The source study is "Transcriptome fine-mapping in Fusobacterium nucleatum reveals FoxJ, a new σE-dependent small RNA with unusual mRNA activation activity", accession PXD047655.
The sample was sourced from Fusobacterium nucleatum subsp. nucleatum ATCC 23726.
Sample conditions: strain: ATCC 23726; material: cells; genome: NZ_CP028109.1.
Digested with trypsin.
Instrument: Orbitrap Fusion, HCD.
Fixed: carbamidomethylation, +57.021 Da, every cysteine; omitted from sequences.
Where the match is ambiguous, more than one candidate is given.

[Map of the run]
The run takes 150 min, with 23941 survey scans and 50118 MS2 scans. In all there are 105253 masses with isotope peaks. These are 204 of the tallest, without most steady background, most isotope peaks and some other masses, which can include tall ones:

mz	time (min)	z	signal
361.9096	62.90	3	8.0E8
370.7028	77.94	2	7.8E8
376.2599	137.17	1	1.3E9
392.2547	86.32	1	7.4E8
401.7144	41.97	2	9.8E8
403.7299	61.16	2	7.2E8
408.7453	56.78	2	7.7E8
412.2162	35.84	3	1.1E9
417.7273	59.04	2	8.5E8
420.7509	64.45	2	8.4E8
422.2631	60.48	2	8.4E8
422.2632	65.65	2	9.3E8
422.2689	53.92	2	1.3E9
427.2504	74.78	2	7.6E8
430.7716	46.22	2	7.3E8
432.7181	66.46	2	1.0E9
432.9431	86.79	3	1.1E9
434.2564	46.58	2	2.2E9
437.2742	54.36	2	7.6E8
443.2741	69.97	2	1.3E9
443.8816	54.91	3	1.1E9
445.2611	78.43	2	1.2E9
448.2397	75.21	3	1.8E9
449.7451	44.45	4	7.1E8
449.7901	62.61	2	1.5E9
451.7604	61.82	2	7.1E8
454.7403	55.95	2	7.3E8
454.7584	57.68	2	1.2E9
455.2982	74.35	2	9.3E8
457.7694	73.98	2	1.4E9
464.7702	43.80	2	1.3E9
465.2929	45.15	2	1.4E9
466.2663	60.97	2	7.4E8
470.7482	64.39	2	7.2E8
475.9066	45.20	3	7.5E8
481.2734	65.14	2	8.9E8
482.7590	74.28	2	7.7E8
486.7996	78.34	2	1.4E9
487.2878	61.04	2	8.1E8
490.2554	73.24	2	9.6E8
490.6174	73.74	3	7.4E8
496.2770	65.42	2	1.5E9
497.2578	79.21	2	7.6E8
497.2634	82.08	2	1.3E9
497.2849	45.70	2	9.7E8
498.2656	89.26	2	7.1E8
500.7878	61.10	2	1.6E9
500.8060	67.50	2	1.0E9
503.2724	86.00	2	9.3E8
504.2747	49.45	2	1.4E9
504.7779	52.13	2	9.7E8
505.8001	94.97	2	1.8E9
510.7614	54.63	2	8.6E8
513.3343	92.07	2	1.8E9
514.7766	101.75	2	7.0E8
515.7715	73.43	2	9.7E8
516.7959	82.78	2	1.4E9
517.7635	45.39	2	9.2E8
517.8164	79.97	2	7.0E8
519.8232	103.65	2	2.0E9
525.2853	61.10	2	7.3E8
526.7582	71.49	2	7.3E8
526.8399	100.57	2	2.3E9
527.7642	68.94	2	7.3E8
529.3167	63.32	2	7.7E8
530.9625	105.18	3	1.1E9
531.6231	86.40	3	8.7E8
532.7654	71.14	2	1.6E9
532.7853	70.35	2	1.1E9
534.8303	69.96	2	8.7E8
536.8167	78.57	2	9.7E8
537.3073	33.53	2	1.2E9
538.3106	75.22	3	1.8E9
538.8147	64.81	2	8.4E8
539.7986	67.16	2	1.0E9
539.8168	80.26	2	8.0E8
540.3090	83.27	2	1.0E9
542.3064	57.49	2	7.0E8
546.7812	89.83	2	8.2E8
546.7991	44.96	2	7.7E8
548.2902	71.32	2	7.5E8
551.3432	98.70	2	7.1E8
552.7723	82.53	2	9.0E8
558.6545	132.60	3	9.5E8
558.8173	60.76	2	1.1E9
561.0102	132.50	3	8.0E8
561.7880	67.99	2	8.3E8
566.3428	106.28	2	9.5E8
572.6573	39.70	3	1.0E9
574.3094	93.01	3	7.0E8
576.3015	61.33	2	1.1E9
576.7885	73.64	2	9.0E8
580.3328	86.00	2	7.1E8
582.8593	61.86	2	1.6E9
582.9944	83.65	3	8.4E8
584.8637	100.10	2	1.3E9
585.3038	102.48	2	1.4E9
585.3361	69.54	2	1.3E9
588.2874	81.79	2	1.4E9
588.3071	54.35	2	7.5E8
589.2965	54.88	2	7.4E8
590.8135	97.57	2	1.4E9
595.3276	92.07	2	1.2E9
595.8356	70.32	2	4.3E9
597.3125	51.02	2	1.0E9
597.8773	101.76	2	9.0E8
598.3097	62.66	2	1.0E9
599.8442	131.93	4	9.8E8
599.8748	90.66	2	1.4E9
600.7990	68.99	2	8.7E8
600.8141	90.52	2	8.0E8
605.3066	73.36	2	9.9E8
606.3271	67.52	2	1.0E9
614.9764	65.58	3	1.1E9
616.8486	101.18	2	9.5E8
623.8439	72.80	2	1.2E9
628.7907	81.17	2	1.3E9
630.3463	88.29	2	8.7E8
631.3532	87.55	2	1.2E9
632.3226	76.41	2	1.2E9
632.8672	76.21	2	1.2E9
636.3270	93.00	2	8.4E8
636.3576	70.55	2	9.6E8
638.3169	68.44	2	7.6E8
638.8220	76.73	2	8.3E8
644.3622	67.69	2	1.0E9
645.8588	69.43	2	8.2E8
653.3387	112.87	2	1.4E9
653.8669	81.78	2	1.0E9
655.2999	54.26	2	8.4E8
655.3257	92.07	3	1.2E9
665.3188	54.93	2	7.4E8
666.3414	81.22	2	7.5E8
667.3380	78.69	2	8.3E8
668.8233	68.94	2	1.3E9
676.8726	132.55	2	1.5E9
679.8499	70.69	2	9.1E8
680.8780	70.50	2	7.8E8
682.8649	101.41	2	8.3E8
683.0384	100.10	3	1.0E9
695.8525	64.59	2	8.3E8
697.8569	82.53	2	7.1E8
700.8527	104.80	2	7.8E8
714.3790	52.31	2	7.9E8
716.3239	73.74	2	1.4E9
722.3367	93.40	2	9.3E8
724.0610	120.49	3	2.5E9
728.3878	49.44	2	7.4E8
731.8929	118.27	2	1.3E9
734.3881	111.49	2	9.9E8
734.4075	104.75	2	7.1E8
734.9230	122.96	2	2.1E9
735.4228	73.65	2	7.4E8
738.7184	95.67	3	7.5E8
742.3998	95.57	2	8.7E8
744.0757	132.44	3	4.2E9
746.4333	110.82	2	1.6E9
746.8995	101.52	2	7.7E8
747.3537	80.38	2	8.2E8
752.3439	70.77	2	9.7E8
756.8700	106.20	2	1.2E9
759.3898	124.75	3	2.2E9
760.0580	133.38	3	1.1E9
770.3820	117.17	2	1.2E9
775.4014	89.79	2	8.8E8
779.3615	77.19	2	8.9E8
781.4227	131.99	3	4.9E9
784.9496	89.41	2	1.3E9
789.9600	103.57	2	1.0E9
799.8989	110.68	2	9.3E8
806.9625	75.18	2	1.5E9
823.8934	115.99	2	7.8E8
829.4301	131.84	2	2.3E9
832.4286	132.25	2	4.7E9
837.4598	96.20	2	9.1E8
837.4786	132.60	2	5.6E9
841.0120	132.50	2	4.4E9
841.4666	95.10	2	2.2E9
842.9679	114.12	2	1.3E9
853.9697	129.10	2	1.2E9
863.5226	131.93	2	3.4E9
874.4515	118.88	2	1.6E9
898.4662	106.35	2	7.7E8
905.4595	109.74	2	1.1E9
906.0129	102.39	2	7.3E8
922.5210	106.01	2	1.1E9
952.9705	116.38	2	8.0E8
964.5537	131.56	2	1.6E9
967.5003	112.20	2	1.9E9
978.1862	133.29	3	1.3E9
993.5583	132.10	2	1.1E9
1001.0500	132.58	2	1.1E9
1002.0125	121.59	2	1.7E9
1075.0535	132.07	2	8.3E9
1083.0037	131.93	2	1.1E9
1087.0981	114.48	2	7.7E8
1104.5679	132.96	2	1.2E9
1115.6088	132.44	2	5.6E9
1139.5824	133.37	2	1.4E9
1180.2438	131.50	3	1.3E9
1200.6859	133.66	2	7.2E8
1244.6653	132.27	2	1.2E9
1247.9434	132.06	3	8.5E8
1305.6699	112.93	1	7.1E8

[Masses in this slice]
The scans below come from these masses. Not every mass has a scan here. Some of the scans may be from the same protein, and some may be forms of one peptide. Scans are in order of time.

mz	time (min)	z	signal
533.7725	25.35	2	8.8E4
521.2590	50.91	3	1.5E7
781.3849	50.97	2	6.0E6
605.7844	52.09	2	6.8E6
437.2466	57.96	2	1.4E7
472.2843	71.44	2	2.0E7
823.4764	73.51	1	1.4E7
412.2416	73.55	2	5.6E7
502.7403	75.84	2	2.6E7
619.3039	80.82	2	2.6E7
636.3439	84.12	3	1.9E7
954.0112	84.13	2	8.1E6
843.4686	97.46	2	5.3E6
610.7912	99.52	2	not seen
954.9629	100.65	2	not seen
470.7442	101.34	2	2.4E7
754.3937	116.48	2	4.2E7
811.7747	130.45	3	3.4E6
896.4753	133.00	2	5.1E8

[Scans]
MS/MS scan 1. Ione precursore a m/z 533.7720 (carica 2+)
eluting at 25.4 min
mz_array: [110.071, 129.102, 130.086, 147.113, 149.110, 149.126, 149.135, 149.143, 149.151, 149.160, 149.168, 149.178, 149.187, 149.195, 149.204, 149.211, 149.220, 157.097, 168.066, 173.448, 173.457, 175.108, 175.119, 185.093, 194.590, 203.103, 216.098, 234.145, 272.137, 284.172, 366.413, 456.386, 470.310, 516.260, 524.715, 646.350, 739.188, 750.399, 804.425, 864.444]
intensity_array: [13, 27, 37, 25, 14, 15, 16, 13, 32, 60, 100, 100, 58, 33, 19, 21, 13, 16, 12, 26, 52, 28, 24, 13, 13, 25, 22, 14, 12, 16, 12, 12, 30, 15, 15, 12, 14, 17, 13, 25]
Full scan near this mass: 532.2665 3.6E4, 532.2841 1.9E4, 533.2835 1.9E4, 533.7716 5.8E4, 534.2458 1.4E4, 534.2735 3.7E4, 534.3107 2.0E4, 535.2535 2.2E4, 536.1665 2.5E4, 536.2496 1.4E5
Match: TTNTNISTSK - 90%
Protein: MORN repeat protein (HMPREF0397_0398, D5RB13)
What each peak is:
- y1-H2O, 129.102
- y1-NH3, 130.086
- y1, 147.113
- a2, 175.108
- b2-H2O, 185.093
- b2, 203.103
- y2, 234.145
- y7, 750.399
- y8, 864.444

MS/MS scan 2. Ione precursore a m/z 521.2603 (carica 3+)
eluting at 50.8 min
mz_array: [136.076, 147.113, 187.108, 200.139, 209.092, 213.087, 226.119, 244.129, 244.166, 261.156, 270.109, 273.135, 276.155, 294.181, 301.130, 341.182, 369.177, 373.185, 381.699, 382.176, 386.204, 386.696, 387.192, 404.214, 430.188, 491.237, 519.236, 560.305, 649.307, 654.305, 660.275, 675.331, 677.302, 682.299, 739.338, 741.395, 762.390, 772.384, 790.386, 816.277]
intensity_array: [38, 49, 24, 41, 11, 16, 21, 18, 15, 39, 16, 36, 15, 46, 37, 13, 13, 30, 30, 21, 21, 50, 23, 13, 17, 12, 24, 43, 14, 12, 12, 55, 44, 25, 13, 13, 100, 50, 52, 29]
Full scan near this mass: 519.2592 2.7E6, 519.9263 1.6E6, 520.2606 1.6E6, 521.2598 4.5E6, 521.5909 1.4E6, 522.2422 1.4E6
Match: GNYREGLPDGVQEK - 99%
Protein: MORN repeat protein (HMPREF0397_0398, D5RB13)
What each peak is:
- Imm-Y, 136.076
- y1, 147.113
- PD internal, 213.087
- PDG internal, 270.109
- y2, 276.155
- PDGV internal, 369.177
- y3-H2O, 386.204
- y7 2+, 386.696
- y3-NH3, 387.192
- y3, 404.214
- b4, 491.237
- y5, 560.305
- a6, 649.307
- b6-NH3, 660.275
- y6, 675.331
- b6, 677.302
- a7, 762.390
- y7, 772.384
- b7, 790.386

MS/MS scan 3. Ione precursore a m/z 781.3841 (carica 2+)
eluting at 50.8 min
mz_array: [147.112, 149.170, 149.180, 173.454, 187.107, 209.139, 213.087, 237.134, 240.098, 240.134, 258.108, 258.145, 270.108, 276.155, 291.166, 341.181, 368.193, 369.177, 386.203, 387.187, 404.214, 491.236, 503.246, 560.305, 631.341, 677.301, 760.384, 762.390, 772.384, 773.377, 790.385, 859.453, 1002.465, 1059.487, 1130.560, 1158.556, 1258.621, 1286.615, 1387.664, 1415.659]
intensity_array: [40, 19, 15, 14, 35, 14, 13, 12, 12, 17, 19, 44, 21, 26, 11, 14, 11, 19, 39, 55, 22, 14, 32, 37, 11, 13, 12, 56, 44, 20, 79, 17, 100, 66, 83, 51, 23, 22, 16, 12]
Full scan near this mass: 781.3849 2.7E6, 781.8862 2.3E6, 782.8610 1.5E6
Same neutral mass as scan 2, at another charge and at about the same time. The peaks in common include scan 2's b4, b6, b7, y1, y2, y3, y5 and y7.
Match: GNYREGLPDGVQEK - 99%
Protein: MORN repeat protein (HMPREF0397_0398, D5RB13)
What each peak is:
- y1, 147.112
- PD internal, 213.087
- QE-H2O internal, 240.098
- QE internal, 258.108
- y2-H2O, 258.145
- PDG internal, 270.108
- y2, 276.155
- PDGV internal, 369.177
- y3-H2O, 386.203
- y3-NH3, 387.187
- y3, 404.214
- b4, 491.236
- y5, 560.305
- b6, 677.301
- a7, 762.390
- y7, 772.384
- b7, 790.385
- b9, 1002.465
- b10, 1059.487
- a11, 1130.560
- b11, 1158.556
- a12, 1258.621
- b12, 1286.615
- a13, 1387.664
- b13, 1415.659

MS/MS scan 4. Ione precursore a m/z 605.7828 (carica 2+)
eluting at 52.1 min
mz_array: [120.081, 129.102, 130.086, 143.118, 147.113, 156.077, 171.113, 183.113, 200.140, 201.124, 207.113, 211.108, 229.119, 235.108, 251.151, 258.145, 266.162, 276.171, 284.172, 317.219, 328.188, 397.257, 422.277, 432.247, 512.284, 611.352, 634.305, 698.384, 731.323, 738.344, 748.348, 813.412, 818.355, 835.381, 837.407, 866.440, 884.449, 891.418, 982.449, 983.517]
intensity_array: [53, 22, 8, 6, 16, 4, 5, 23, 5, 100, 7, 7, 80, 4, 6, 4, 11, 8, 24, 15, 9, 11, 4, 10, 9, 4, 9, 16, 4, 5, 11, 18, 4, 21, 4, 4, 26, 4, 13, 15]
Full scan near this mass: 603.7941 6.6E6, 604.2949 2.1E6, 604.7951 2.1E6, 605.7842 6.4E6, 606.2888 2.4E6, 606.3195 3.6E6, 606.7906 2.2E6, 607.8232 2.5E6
Match: EVFSNSDDGIK - 98%
Protein: MORN repeat protein (HMPREF0397_0398, D5RB13)
What each peak is:
- Imm-F, 120.081
- y1-H2O, 129.102
- y1-NH3, 130.086
- GI-CO internal, 143.118
- y1, 147.113
- GI internal, 171.113
- a2, 201.124
- FS-CO internal, 207.113
- b2-H2O, 211.108
- b2, 229.119
- FS internal, 235.108
- y3, 317.219
- y4, 432.247
- y6, 634.305
- y7-NH3, 731.323
- y7, 748.348
- y8-NH3, 818.355
- y8, 835.381
- y9, 982.449

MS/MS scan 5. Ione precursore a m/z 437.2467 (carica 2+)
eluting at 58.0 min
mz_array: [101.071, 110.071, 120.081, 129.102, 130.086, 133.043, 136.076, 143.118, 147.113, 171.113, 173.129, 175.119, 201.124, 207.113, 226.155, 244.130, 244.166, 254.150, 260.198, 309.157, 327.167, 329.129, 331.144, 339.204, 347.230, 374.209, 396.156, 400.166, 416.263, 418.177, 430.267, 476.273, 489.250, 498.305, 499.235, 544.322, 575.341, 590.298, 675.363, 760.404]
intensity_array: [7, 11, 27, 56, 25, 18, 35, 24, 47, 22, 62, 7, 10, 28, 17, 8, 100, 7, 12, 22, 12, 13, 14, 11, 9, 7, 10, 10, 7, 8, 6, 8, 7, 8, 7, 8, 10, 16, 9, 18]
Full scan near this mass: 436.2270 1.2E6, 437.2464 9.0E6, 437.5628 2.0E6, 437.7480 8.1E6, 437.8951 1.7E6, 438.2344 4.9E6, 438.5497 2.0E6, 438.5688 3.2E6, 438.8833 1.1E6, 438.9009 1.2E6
Match: IGLCSVPK - 99%
Protein: Aminotransferase (HMPREF0397_0747, D5RC12)
What each peak is:
- y1-H2O, 129.102
- y1-NH3, 130.086
- Imm-C(cam), 133.043
- a2, 143.118
- y1, 147.113
- b2, 171.113
- y2-H2O, 226.155
- y2, 244.166
- GLC internal, 331.144
- GLCS internal, 418.177
- y4, 430.267
- y5, 590.298
- y7, 760.404

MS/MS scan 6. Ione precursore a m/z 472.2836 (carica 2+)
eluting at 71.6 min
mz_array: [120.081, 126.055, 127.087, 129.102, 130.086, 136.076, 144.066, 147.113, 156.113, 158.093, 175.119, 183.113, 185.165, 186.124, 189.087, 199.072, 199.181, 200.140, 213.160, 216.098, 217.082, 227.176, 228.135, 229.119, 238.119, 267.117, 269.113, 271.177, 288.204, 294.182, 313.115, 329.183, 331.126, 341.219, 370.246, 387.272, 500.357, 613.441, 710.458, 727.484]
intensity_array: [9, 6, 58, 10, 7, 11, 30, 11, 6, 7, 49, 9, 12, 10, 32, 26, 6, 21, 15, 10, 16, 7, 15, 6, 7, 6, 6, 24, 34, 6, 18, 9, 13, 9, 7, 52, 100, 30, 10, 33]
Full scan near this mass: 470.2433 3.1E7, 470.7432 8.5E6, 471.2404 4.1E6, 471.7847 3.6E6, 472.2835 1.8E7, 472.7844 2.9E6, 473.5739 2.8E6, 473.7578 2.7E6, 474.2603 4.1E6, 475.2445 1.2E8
Match: DTNIIVIR - 50%; DTNLIVIR - 50%
Protein: Aminotransferase (HMPREF0397_0747, D5RC12)
What each peak is (first sequence):
- y1-NH3, 158.093
- y1, 175.119
- IV-CO internal, 185.165
- a2, 189.087
- b2-H2O, 199.072
- II-CO internal, 199.181
- NI-CO internal, 200.140
- IV internal, 213.160
- TN internal, 216.098
- b2, 217.082
- II internal, 227.176
- NI internal, 228.135
- y2-NH3, 271.177
- y2, 288.204
- b3-H2O, 313.115
- TNI internal, 329.183
- b3, 331.126
- NII internal, 341.219
- y3-NH3, 370.246
- y3, 387.272
- y4, 500.357
- y5, 613.441
- y6-NH3, 710.458
- y6, 727.484

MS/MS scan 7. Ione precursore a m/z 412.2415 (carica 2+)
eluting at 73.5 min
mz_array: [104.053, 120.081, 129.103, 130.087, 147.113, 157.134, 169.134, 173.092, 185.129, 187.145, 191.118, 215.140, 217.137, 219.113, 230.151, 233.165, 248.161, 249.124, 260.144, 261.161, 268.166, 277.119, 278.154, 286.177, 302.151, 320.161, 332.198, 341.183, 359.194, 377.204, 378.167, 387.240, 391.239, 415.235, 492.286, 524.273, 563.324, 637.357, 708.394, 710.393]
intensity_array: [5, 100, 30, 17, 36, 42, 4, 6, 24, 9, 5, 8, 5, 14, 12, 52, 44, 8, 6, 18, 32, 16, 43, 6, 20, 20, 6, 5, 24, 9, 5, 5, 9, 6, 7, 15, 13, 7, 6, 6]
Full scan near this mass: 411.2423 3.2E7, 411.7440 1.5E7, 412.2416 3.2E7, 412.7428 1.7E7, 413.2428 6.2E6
Match: LFATIMK - 99%
Protein: Aminotransferase (HMPREF0397_0747, D5RC12)
What each peak is:
- Imm-M, 104.053
- Imm-F, 120.081
- y1-H2O, 129.103
- y1-NH3, 130.087
- y1, 147.113
- AT internal, 173.092
- TI-CO internal, 187.145
- FA-CO internal, 191.118
- TI internal, 215.140
- FA internal, 219.113
- a2, 233.165
- y2-H2O, 260.144
- b2, 261.161
- ATI-H2O internal, 268.166
- y2, 278.154
- ATI internal, 286.177
- FAT-H2O internal, 302.151
- FAT internal, 320.161
- b3, 332.198
- y3, 391.239
- b4-H2O, 415.235
- y4, 492.286
- y5, 563.324
- y6, 710.393

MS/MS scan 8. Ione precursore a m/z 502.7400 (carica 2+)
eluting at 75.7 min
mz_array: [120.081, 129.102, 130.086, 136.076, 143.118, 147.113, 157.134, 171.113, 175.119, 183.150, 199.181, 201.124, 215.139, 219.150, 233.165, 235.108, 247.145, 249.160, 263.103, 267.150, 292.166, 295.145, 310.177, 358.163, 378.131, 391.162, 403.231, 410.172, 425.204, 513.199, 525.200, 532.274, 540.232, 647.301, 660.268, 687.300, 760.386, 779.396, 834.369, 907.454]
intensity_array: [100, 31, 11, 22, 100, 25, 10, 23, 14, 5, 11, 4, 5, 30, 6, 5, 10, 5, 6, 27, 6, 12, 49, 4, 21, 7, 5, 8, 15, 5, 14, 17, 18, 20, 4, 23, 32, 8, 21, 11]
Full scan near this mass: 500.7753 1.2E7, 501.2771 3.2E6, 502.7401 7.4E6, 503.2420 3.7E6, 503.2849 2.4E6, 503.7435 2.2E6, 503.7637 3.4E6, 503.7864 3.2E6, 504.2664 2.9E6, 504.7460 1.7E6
Match: AVFFDDYK - 99%
Protein: Aminotransferase (HMPREF0397_0747, D5RC12)
What each peak is:
- Imm-F, 120.081
- y1-H2O, 129.102
- y1-NH3, 130.086
- Imm-Y, 136.076
- a2, 143.118
- y1, 147.113
- b2, 171.113
- VF-CO internal, 219.150
- FD-CO internal, 235.108
- VF internal, 247.145
- FD internal, 263.103
- FF-CO internal, 267.150
- y2-H2O, 292.166
- FF internal, 295.145
- y2, 310.177
- FDD internal, 378.131
- FFD internal, 410.172
- y3, 425.204
- FFDD internal, 525.200
- y4, 540.232
- y5, 687.300
- y6, 834.369

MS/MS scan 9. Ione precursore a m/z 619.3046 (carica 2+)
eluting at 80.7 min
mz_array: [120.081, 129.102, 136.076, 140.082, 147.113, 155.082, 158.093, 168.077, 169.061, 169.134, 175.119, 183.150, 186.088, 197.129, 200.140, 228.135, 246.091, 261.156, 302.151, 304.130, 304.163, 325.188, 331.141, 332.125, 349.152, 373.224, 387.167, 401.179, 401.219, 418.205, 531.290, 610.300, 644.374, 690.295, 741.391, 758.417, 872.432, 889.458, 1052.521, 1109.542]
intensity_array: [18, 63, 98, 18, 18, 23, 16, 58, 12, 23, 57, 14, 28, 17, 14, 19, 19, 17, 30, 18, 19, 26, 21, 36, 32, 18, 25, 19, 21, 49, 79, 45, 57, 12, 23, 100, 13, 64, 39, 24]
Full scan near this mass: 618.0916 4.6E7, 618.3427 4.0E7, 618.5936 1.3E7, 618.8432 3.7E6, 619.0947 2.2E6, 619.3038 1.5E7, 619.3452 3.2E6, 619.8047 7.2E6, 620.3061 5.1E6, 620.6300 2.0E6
Match: QGYMNLLNER - 99%
Protein: Aminotransferase (HMPREF0397_0747, D5RC12)
What each peak is:
- Imm-Y, 136.076
- a2, 158.093
- b2-H2O, 168.077
- b2-NH3, 169.061
- y1, 175.119
- b2, 186.088
- NL-CO internal, 200.140
- NL internal, 228.135
- MN internal, 246.091
- y2, 304.163
- b3-H2O, 331.141
- b3-NH3, 332.125
- b3, 349.152
- y3-NH3, 401.179
- y3, 418.205
- y4, 531.290
- prec-H2O 2+, 610.300
- y5, 644.374
- b6-NH3, 690.295
- y6-NH3, 741.391
- y6, 758.417
- y7-NH3, 872.432
- y7, 889.458
- y8, 1052.521
- y9, 1109.542

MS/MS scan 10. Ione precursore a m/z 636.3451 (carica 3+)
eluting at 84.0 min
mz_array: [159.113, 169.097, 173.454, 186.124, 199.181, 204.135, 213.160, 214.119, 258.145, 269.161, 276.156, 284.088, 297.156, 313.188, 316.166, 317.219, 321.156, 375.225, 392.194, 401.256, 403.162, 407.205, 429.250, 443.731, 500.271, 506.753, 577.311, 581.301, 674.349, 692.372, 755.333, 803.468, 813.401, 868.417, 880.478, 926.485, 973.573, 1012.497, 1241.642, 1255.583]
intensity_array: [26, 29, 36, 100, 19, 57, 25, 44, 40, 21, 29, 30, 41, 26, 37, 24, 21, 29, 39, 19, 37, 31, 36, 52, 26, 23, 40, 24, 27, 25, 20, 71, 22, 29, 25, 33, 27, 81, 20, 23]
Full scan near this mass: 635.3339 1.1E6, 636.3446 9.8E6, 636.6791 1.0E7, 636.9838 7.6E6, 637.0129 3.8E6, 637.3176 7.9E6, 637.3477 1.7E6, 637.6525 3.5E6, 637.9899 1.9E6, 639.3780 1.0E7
Match: NVVLILNEPSHNPTGFR - 30%; NVVIILNEPSHNPTGFR - 30%; NVVLIINEPSHNPTGFR - 30%
Protein: Aminotransferase (HMPREF0397_0747, D5RC12)
What each peak is (first sequence):
- a2, 186.124
- b2, 214.119
- b3, 313.188
- y9 2+, 506.753
- y5, 577.311
- y9, 1012.497
- y11, 1255.583

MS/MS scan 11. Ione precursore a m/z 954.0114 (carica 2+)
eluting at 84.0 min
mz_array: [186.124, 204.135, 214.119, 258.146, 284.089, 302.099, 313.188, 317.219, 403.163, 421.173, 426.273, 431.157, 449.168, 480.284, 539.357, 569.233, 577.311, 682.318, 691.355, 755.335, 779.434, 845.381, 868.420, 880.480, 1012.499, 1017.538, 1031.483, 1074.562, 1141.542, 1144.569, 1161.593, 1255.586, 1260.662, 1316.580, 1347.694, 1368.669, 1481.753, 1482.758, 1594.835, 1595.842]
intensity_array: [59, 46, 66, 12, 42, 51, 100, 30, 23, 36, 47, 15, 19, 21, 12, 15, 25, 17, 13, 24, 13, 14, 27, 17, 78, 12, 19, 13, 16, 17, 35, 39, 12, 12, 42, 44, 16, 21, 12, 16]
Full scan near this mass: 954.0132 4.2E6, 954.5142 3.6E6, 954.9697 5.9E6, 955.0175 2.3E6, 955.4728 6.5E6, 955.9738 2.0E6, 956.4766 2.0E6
Match: NVVLILNEPSHNPTGFR - 35%; NVVIILNEPSHNPTGFR - 30%; NVVLIINEPSHNPTGFR - 30%
Protein: Aminotransferase (HMPREF0397_0747, D5RC12)
What each peak is (first sequence):
- a2, 186.124
- b2, 214.119
- b3, 313.188
- b4, 426.273
- b5, 539.357
- y5, 577.311
- y6, 691.355
- y9, 1012.499
- y10, 1141.542
- y11, 1255.586
- y12, 1368.669
- y13, 1481.753
- y13 isotope, 1482.758
- y14, 1594.835
- y14 isotope, 1595.842
Likely also present: EGDFISVSGHTGEIYLGK (2+, m/z 954.97): y2 204.135, b3 302.099, y3 317.219, b4 449.168, y4 480.284, y7 779.434, y8 880.480, y9 1017.538, y10 1074.562, y11 1161.593, y12 1260.662, b13 1316.580, y13 1347.694

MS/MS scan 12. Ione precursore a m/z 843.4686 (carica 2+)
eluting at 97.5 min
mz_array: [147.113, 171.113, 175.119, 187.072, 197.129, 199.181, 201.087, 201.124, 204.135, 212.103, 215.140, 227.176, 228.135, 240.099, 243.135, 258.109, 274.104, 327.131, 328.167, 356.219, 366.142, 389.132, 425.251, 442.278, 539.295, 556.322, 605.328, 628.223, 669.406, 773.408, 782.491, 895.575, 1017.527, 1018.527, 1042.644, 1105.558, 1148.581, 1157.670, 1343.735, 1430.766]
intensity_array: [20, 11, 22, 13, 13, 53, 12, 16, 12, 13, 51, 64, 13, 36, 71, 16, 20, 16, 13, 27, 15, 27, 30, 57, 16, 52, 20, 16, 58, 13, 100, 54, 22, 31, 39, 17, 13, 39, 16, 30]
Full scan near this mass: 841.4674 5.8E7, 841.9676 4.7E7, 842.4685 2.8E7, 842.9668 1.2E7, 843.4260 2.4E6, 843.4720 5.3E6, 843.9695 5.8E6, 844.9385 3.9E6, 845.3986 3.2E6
Match: ILLELSPSLDGTVNSK - 90%
Protein: MORN repeat protein (HMPREF0397_0398, D5RB13)
What each peak is:
- y1, 147.113
- a2, 199.181
- b2, 227.176
- DGT internal, 274.104
- LLE internal, 356.219
- y6, 605.328
- y10, 1017.527
Likely also present: EQSGEDFIIINPGIR (2+, m/z 844.44): y1 175.119, b2 258.109, y4 442.278, y5 556.322, y6 669.406, y7 782.491, y8 895.575, y9 1042.644, y10 1157.670, y12 1343.735, y13 1430.766

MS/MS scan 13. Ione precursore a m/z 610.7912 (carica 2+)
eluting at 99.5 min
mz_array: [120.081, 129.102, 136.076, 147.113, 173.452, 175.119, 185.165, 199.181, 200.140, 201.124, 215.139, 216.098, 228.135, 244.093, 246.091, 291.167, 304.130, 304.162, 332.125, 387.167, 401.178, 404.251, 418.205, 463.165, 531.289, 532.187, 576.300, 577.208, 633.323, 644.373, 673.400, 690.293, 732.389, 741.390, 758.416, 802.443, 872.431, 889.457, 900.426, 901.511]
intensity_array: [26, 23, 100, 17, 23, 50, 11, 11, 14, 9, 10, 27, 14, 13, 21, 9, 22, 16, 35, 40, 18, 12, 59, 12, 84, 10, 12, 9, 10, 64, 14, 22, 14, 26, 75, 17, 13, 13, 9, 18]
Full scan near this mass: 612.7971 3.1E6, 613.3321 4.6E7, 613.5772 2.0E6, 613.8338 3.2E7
Relative to scan 9, this peptide measures about 17.03 Da lighter. Recurring here: scan 9's y1, y2, y3, y4, y5, y6 and y7. Shifted by that mass: scan 9's b3 to 332.125.
Match: [Gln->pyro-Glu]-QGYMNLLNER - 99%
Protein: Aminotransferase (HMPREF0397_0747, D5RC12)
What each peak is:
- Imm-Y, 136.076
- y1, 175.119
- NL-CO internal, 200.140
- NE-CO internal, 216.098
- NL internal, 228.135
- NE internal, 244.093
- MN internal, 246.091
- a3, 304.130
- y2, 304.162
- b3, 332.125
- y3-NH3, 401.178
- y3, 418.205
- b4, 463.165
- y4, 531.289
- b5, 577.208
- y5, 644.373
- b6, 690.293
- y6-NH3, 741.390
- y6, 758.416
- y7-NH3, 872.431
- y7, 889.457

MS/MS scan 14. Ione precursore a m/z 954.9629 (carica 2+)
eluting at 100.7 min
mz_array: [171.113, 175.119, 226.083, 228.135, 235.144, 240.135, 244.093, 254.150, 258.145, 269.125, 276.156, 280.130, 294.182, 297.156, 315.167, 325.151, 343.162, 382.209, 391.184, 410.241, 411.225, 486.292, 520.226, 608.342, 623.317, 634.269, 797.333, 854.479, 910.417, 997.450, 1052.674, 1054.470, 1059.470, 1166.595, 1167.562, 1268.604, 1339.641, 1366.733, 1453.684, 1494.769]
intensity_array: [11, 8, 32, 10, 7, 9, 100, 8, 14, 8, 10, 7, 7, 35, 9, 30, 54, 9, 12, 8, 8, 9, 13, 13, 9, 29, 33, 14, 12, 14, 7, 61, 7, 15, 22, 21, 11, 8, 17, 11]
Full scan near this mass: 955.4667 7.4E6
Match: ENVINATIGSLYNEDEK - 99%
Protein: Aminotransferase (HMPREF0397_0747, D5RC12)
What each peak is:
- IG internal, 171.113
- b2-H2O, 226.083
- IN internal, 228.135
- b2, 244.093
- y2-H2O, 258.145
- y2, 276.156
- a3, 315.167
- b3-H2O, 325.151
- b3, 343.162
- y3, 391.184
- y4, 520.226
- b6-H2O, 623.317
- y5, 634.269
- y6, 797.333
- y7, 910.417
- y8, 997.450
- y9, 1054.470
- y10, 1167.562
- y11, 1268.604
- y12, 1339.641
- y13, 1453.684

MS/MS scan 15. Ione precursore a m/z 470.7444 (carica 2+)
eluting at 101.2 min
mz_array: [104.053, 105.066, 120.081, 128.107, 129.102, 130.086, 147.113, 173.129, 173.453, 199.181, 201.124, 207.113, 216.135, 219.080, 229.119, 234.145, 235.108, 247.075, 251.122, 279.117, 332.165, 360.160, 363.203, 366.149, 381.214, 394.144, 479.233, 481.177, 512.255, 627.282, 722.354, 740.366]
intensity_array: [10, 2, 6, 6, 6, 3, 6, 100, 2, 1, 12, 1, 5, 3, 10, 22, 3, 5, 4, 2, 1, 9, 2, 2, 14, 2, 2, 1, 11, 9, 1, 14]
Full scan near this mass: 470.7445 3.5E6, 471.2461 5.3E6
Match: SILDMFSK - 50%; SLLDMFSK - 50%
Protein: MORN repeat protein (HMPREF0397_0398, D5RB13)
What each peak is (first sequence):
- Imm-M, 104.053
- Imm-F, 120.081
- y1-H2O, 129.102
- y1-NH3, 130.086
- y1, 147.113
- a2, 173.129
- b2, 201.124
- FS-CO internal, 207.113
- y2-H2O, 216.135
- DM-CO internal, 219.080
- LD internal, 229.119
- y2, 234.145
- FS internal, 235.108
- DM internal, 247.075
- MF-CO internal, 251.122
- MF internal, 279.117
- LDM internal, 360.160
- y3-H2O, 363.203
- MFS internal, 366.149
- y3, 381.214
- DMF internal, 394.144
- DMFS internal, 481.177
- y4, 512.255
- y5, 627.282
- y6-H2O, 722.354
- y6, 740.366

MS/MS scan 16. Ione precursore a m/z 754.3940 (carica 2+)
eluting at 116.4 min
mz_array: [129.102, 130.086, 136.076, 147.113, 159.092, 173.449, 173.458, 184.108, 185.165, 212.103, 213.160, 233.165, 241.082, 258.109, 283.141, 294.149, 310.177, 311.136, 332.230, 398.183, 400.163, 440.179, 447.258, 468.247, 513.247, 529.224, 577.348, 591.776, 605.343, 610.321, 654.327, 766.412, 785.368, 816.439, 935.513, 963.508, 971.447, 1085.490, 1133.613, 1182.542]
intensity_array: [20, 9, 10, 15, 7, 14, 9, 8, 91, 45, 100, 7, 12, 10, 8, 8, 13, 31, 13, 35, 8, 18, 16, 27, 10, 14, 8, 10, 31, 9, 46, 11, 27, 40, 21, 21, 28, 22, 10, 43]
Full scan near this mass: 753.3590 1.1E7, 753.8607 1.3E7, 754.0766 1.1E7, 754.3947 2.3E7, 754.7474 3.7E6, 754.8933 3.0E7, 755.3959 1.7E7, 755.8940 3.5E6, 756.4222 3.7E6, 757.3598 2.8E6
Match: VLLPNWMWGTYK - 99%
Protein: Aminotransferase (HMPREF0397_0747, D5RC12)
What each peak is:
- y1-H2O, 129.102
- y1-NH3, 130.086
- Imm-Y, 136.076
- y1, 147.113
- Imm-W, 159.092
- PN-CO internal, 184.108
- a2, 185.165
- PN internal, 212.103
- b2, 213.160
- y2, 310.177
- PNW internal, 398.183
- y4, 468.247
- PNWM internal, 529.224
- y9 2+, 591.776
- y5, 654.327
- y6, 785.368
- y7, 971.447
- y8, 1085.490
- y9, 1182.542

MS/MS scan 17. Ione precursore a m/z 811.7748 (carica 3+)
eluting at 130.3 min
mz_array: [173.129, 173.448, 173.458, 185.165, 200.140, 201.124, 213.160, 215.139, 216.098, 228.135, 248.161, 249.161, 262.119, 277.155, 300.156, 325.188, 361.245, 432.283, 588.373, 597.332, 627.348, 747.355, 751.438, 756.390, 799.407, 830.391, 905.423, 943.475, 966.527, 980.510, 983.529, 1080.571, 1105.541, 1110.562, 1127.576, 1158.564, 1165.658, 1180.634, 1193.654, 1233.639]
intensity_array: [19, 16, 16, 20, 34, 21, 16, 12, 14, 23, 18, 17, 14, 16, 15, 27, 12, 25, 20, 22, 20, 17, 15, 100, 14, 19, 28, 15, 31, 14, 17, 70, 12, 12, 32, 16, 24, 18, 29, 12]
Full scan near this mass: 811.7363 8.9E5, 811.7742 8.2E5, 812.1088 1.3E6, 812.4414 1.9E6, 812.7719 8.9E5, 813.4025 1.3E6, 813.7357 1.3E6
Match: RLDIEEPLNLIFNDYGVAITK - 99%
Protein: Single-stranded-DNA-specific exonuclease RecJ (recJ, D5RBX5)
What each peak is:
- LN-CO internal, 200.140
- IT internal, 215.139
- LN internal, 228.135
- y2, 248.161
- FN internal, 262.119
- PLN internal, 325.188
- y3, 361.245
- y4, 432.283
- y6, 588.373
- b10 2+, 597.332
- b5, 627.348
- y7, 751.438
- b6, 756.390
- b16-NH3 2+, 943.475
- b8, 966.527
- y9, 980.510
- b9, 1080.571
- y10, 1127.576
- a10, 1165.658
- b10, 1193.654

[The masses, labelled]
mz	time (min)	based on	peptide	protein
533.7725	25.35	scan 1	TTNTNISTSK	MORN repeat protein (D5RB13)
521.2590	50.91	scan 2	GNYREGLPDGVQEK	MORN repeat protein (D5RB13)
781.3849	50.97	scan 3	GNYREGLPDGVQEK	MORN repeat protein (D5RB13)
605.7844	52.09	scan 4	EVFSNSDDGIK	MORN repeat protein (D5RB13)
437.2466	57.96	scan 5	IGLCSVPK	Aminotransferase (D5RC12)
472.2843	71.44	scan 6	DTNIIVIR (I or L uncertain)	Aminotransferase (D5RC12)
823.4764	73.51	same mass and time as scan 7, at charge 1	LFATIMK	Aminotransferase (D5RC12)
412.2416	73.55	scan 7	LFATIMK	Aminotransferase (D5RC12)
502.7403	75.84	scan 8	AVFFDDYK	Aminotransferase (D5RC12)
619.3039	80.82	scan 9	QGYMNLLNER	Aminotransferase (D5RC12)
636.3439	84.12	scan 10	NVVLILNEPSHNPTGFR (I or L uncertain)	Aminotransferase (D5RC12)
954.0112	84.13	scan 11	NVVLILNEPSHNPTGFR (I or L uncertain)	Aminotransferase (D5RC12)
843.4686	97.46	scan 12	ILLELSPSLDGTVNSK	MORN repeat protein (D5RB13)
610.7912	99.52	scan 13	[Gln->pyro-Glu]-QGYMNLLNER	Aminotransferase (D5RC12)
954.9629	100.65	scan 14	ENVINATIGSLYNEDEK	Aminotransferase (D5RC12)
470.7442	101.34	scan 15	SILDMFSK (I or L uncertain)	MORN repeat protein (D5RB13)
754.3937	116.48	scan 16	VLLPNWMWGTYK	Aminotransferase (D5RC12)
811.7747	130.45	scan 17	RLDIEEPLNLIFNDYGVAITK	recJ
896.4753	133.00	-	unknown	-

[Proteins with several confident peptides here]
- Scans 1, 2, 3, 4, 12 and 15: 5 peptides of MORN repeat protein (HMPREF0397_0398, D5RB13). These scans cover residues 34-43, 75-88, 178-188, 197-204 and 247-262 of its 308 residues.
- Scans 5, 6, 7, 8, 9, 10, 11, 13, 14 and 16: 8 peptides of Aminotransferase (HMPREF0397_0747, D5RC12). These scans cover residues 32-48, 87-94, 128-139, 179-195, 213-220, 306-312, 325-334 and 389-396 of its 415 residues.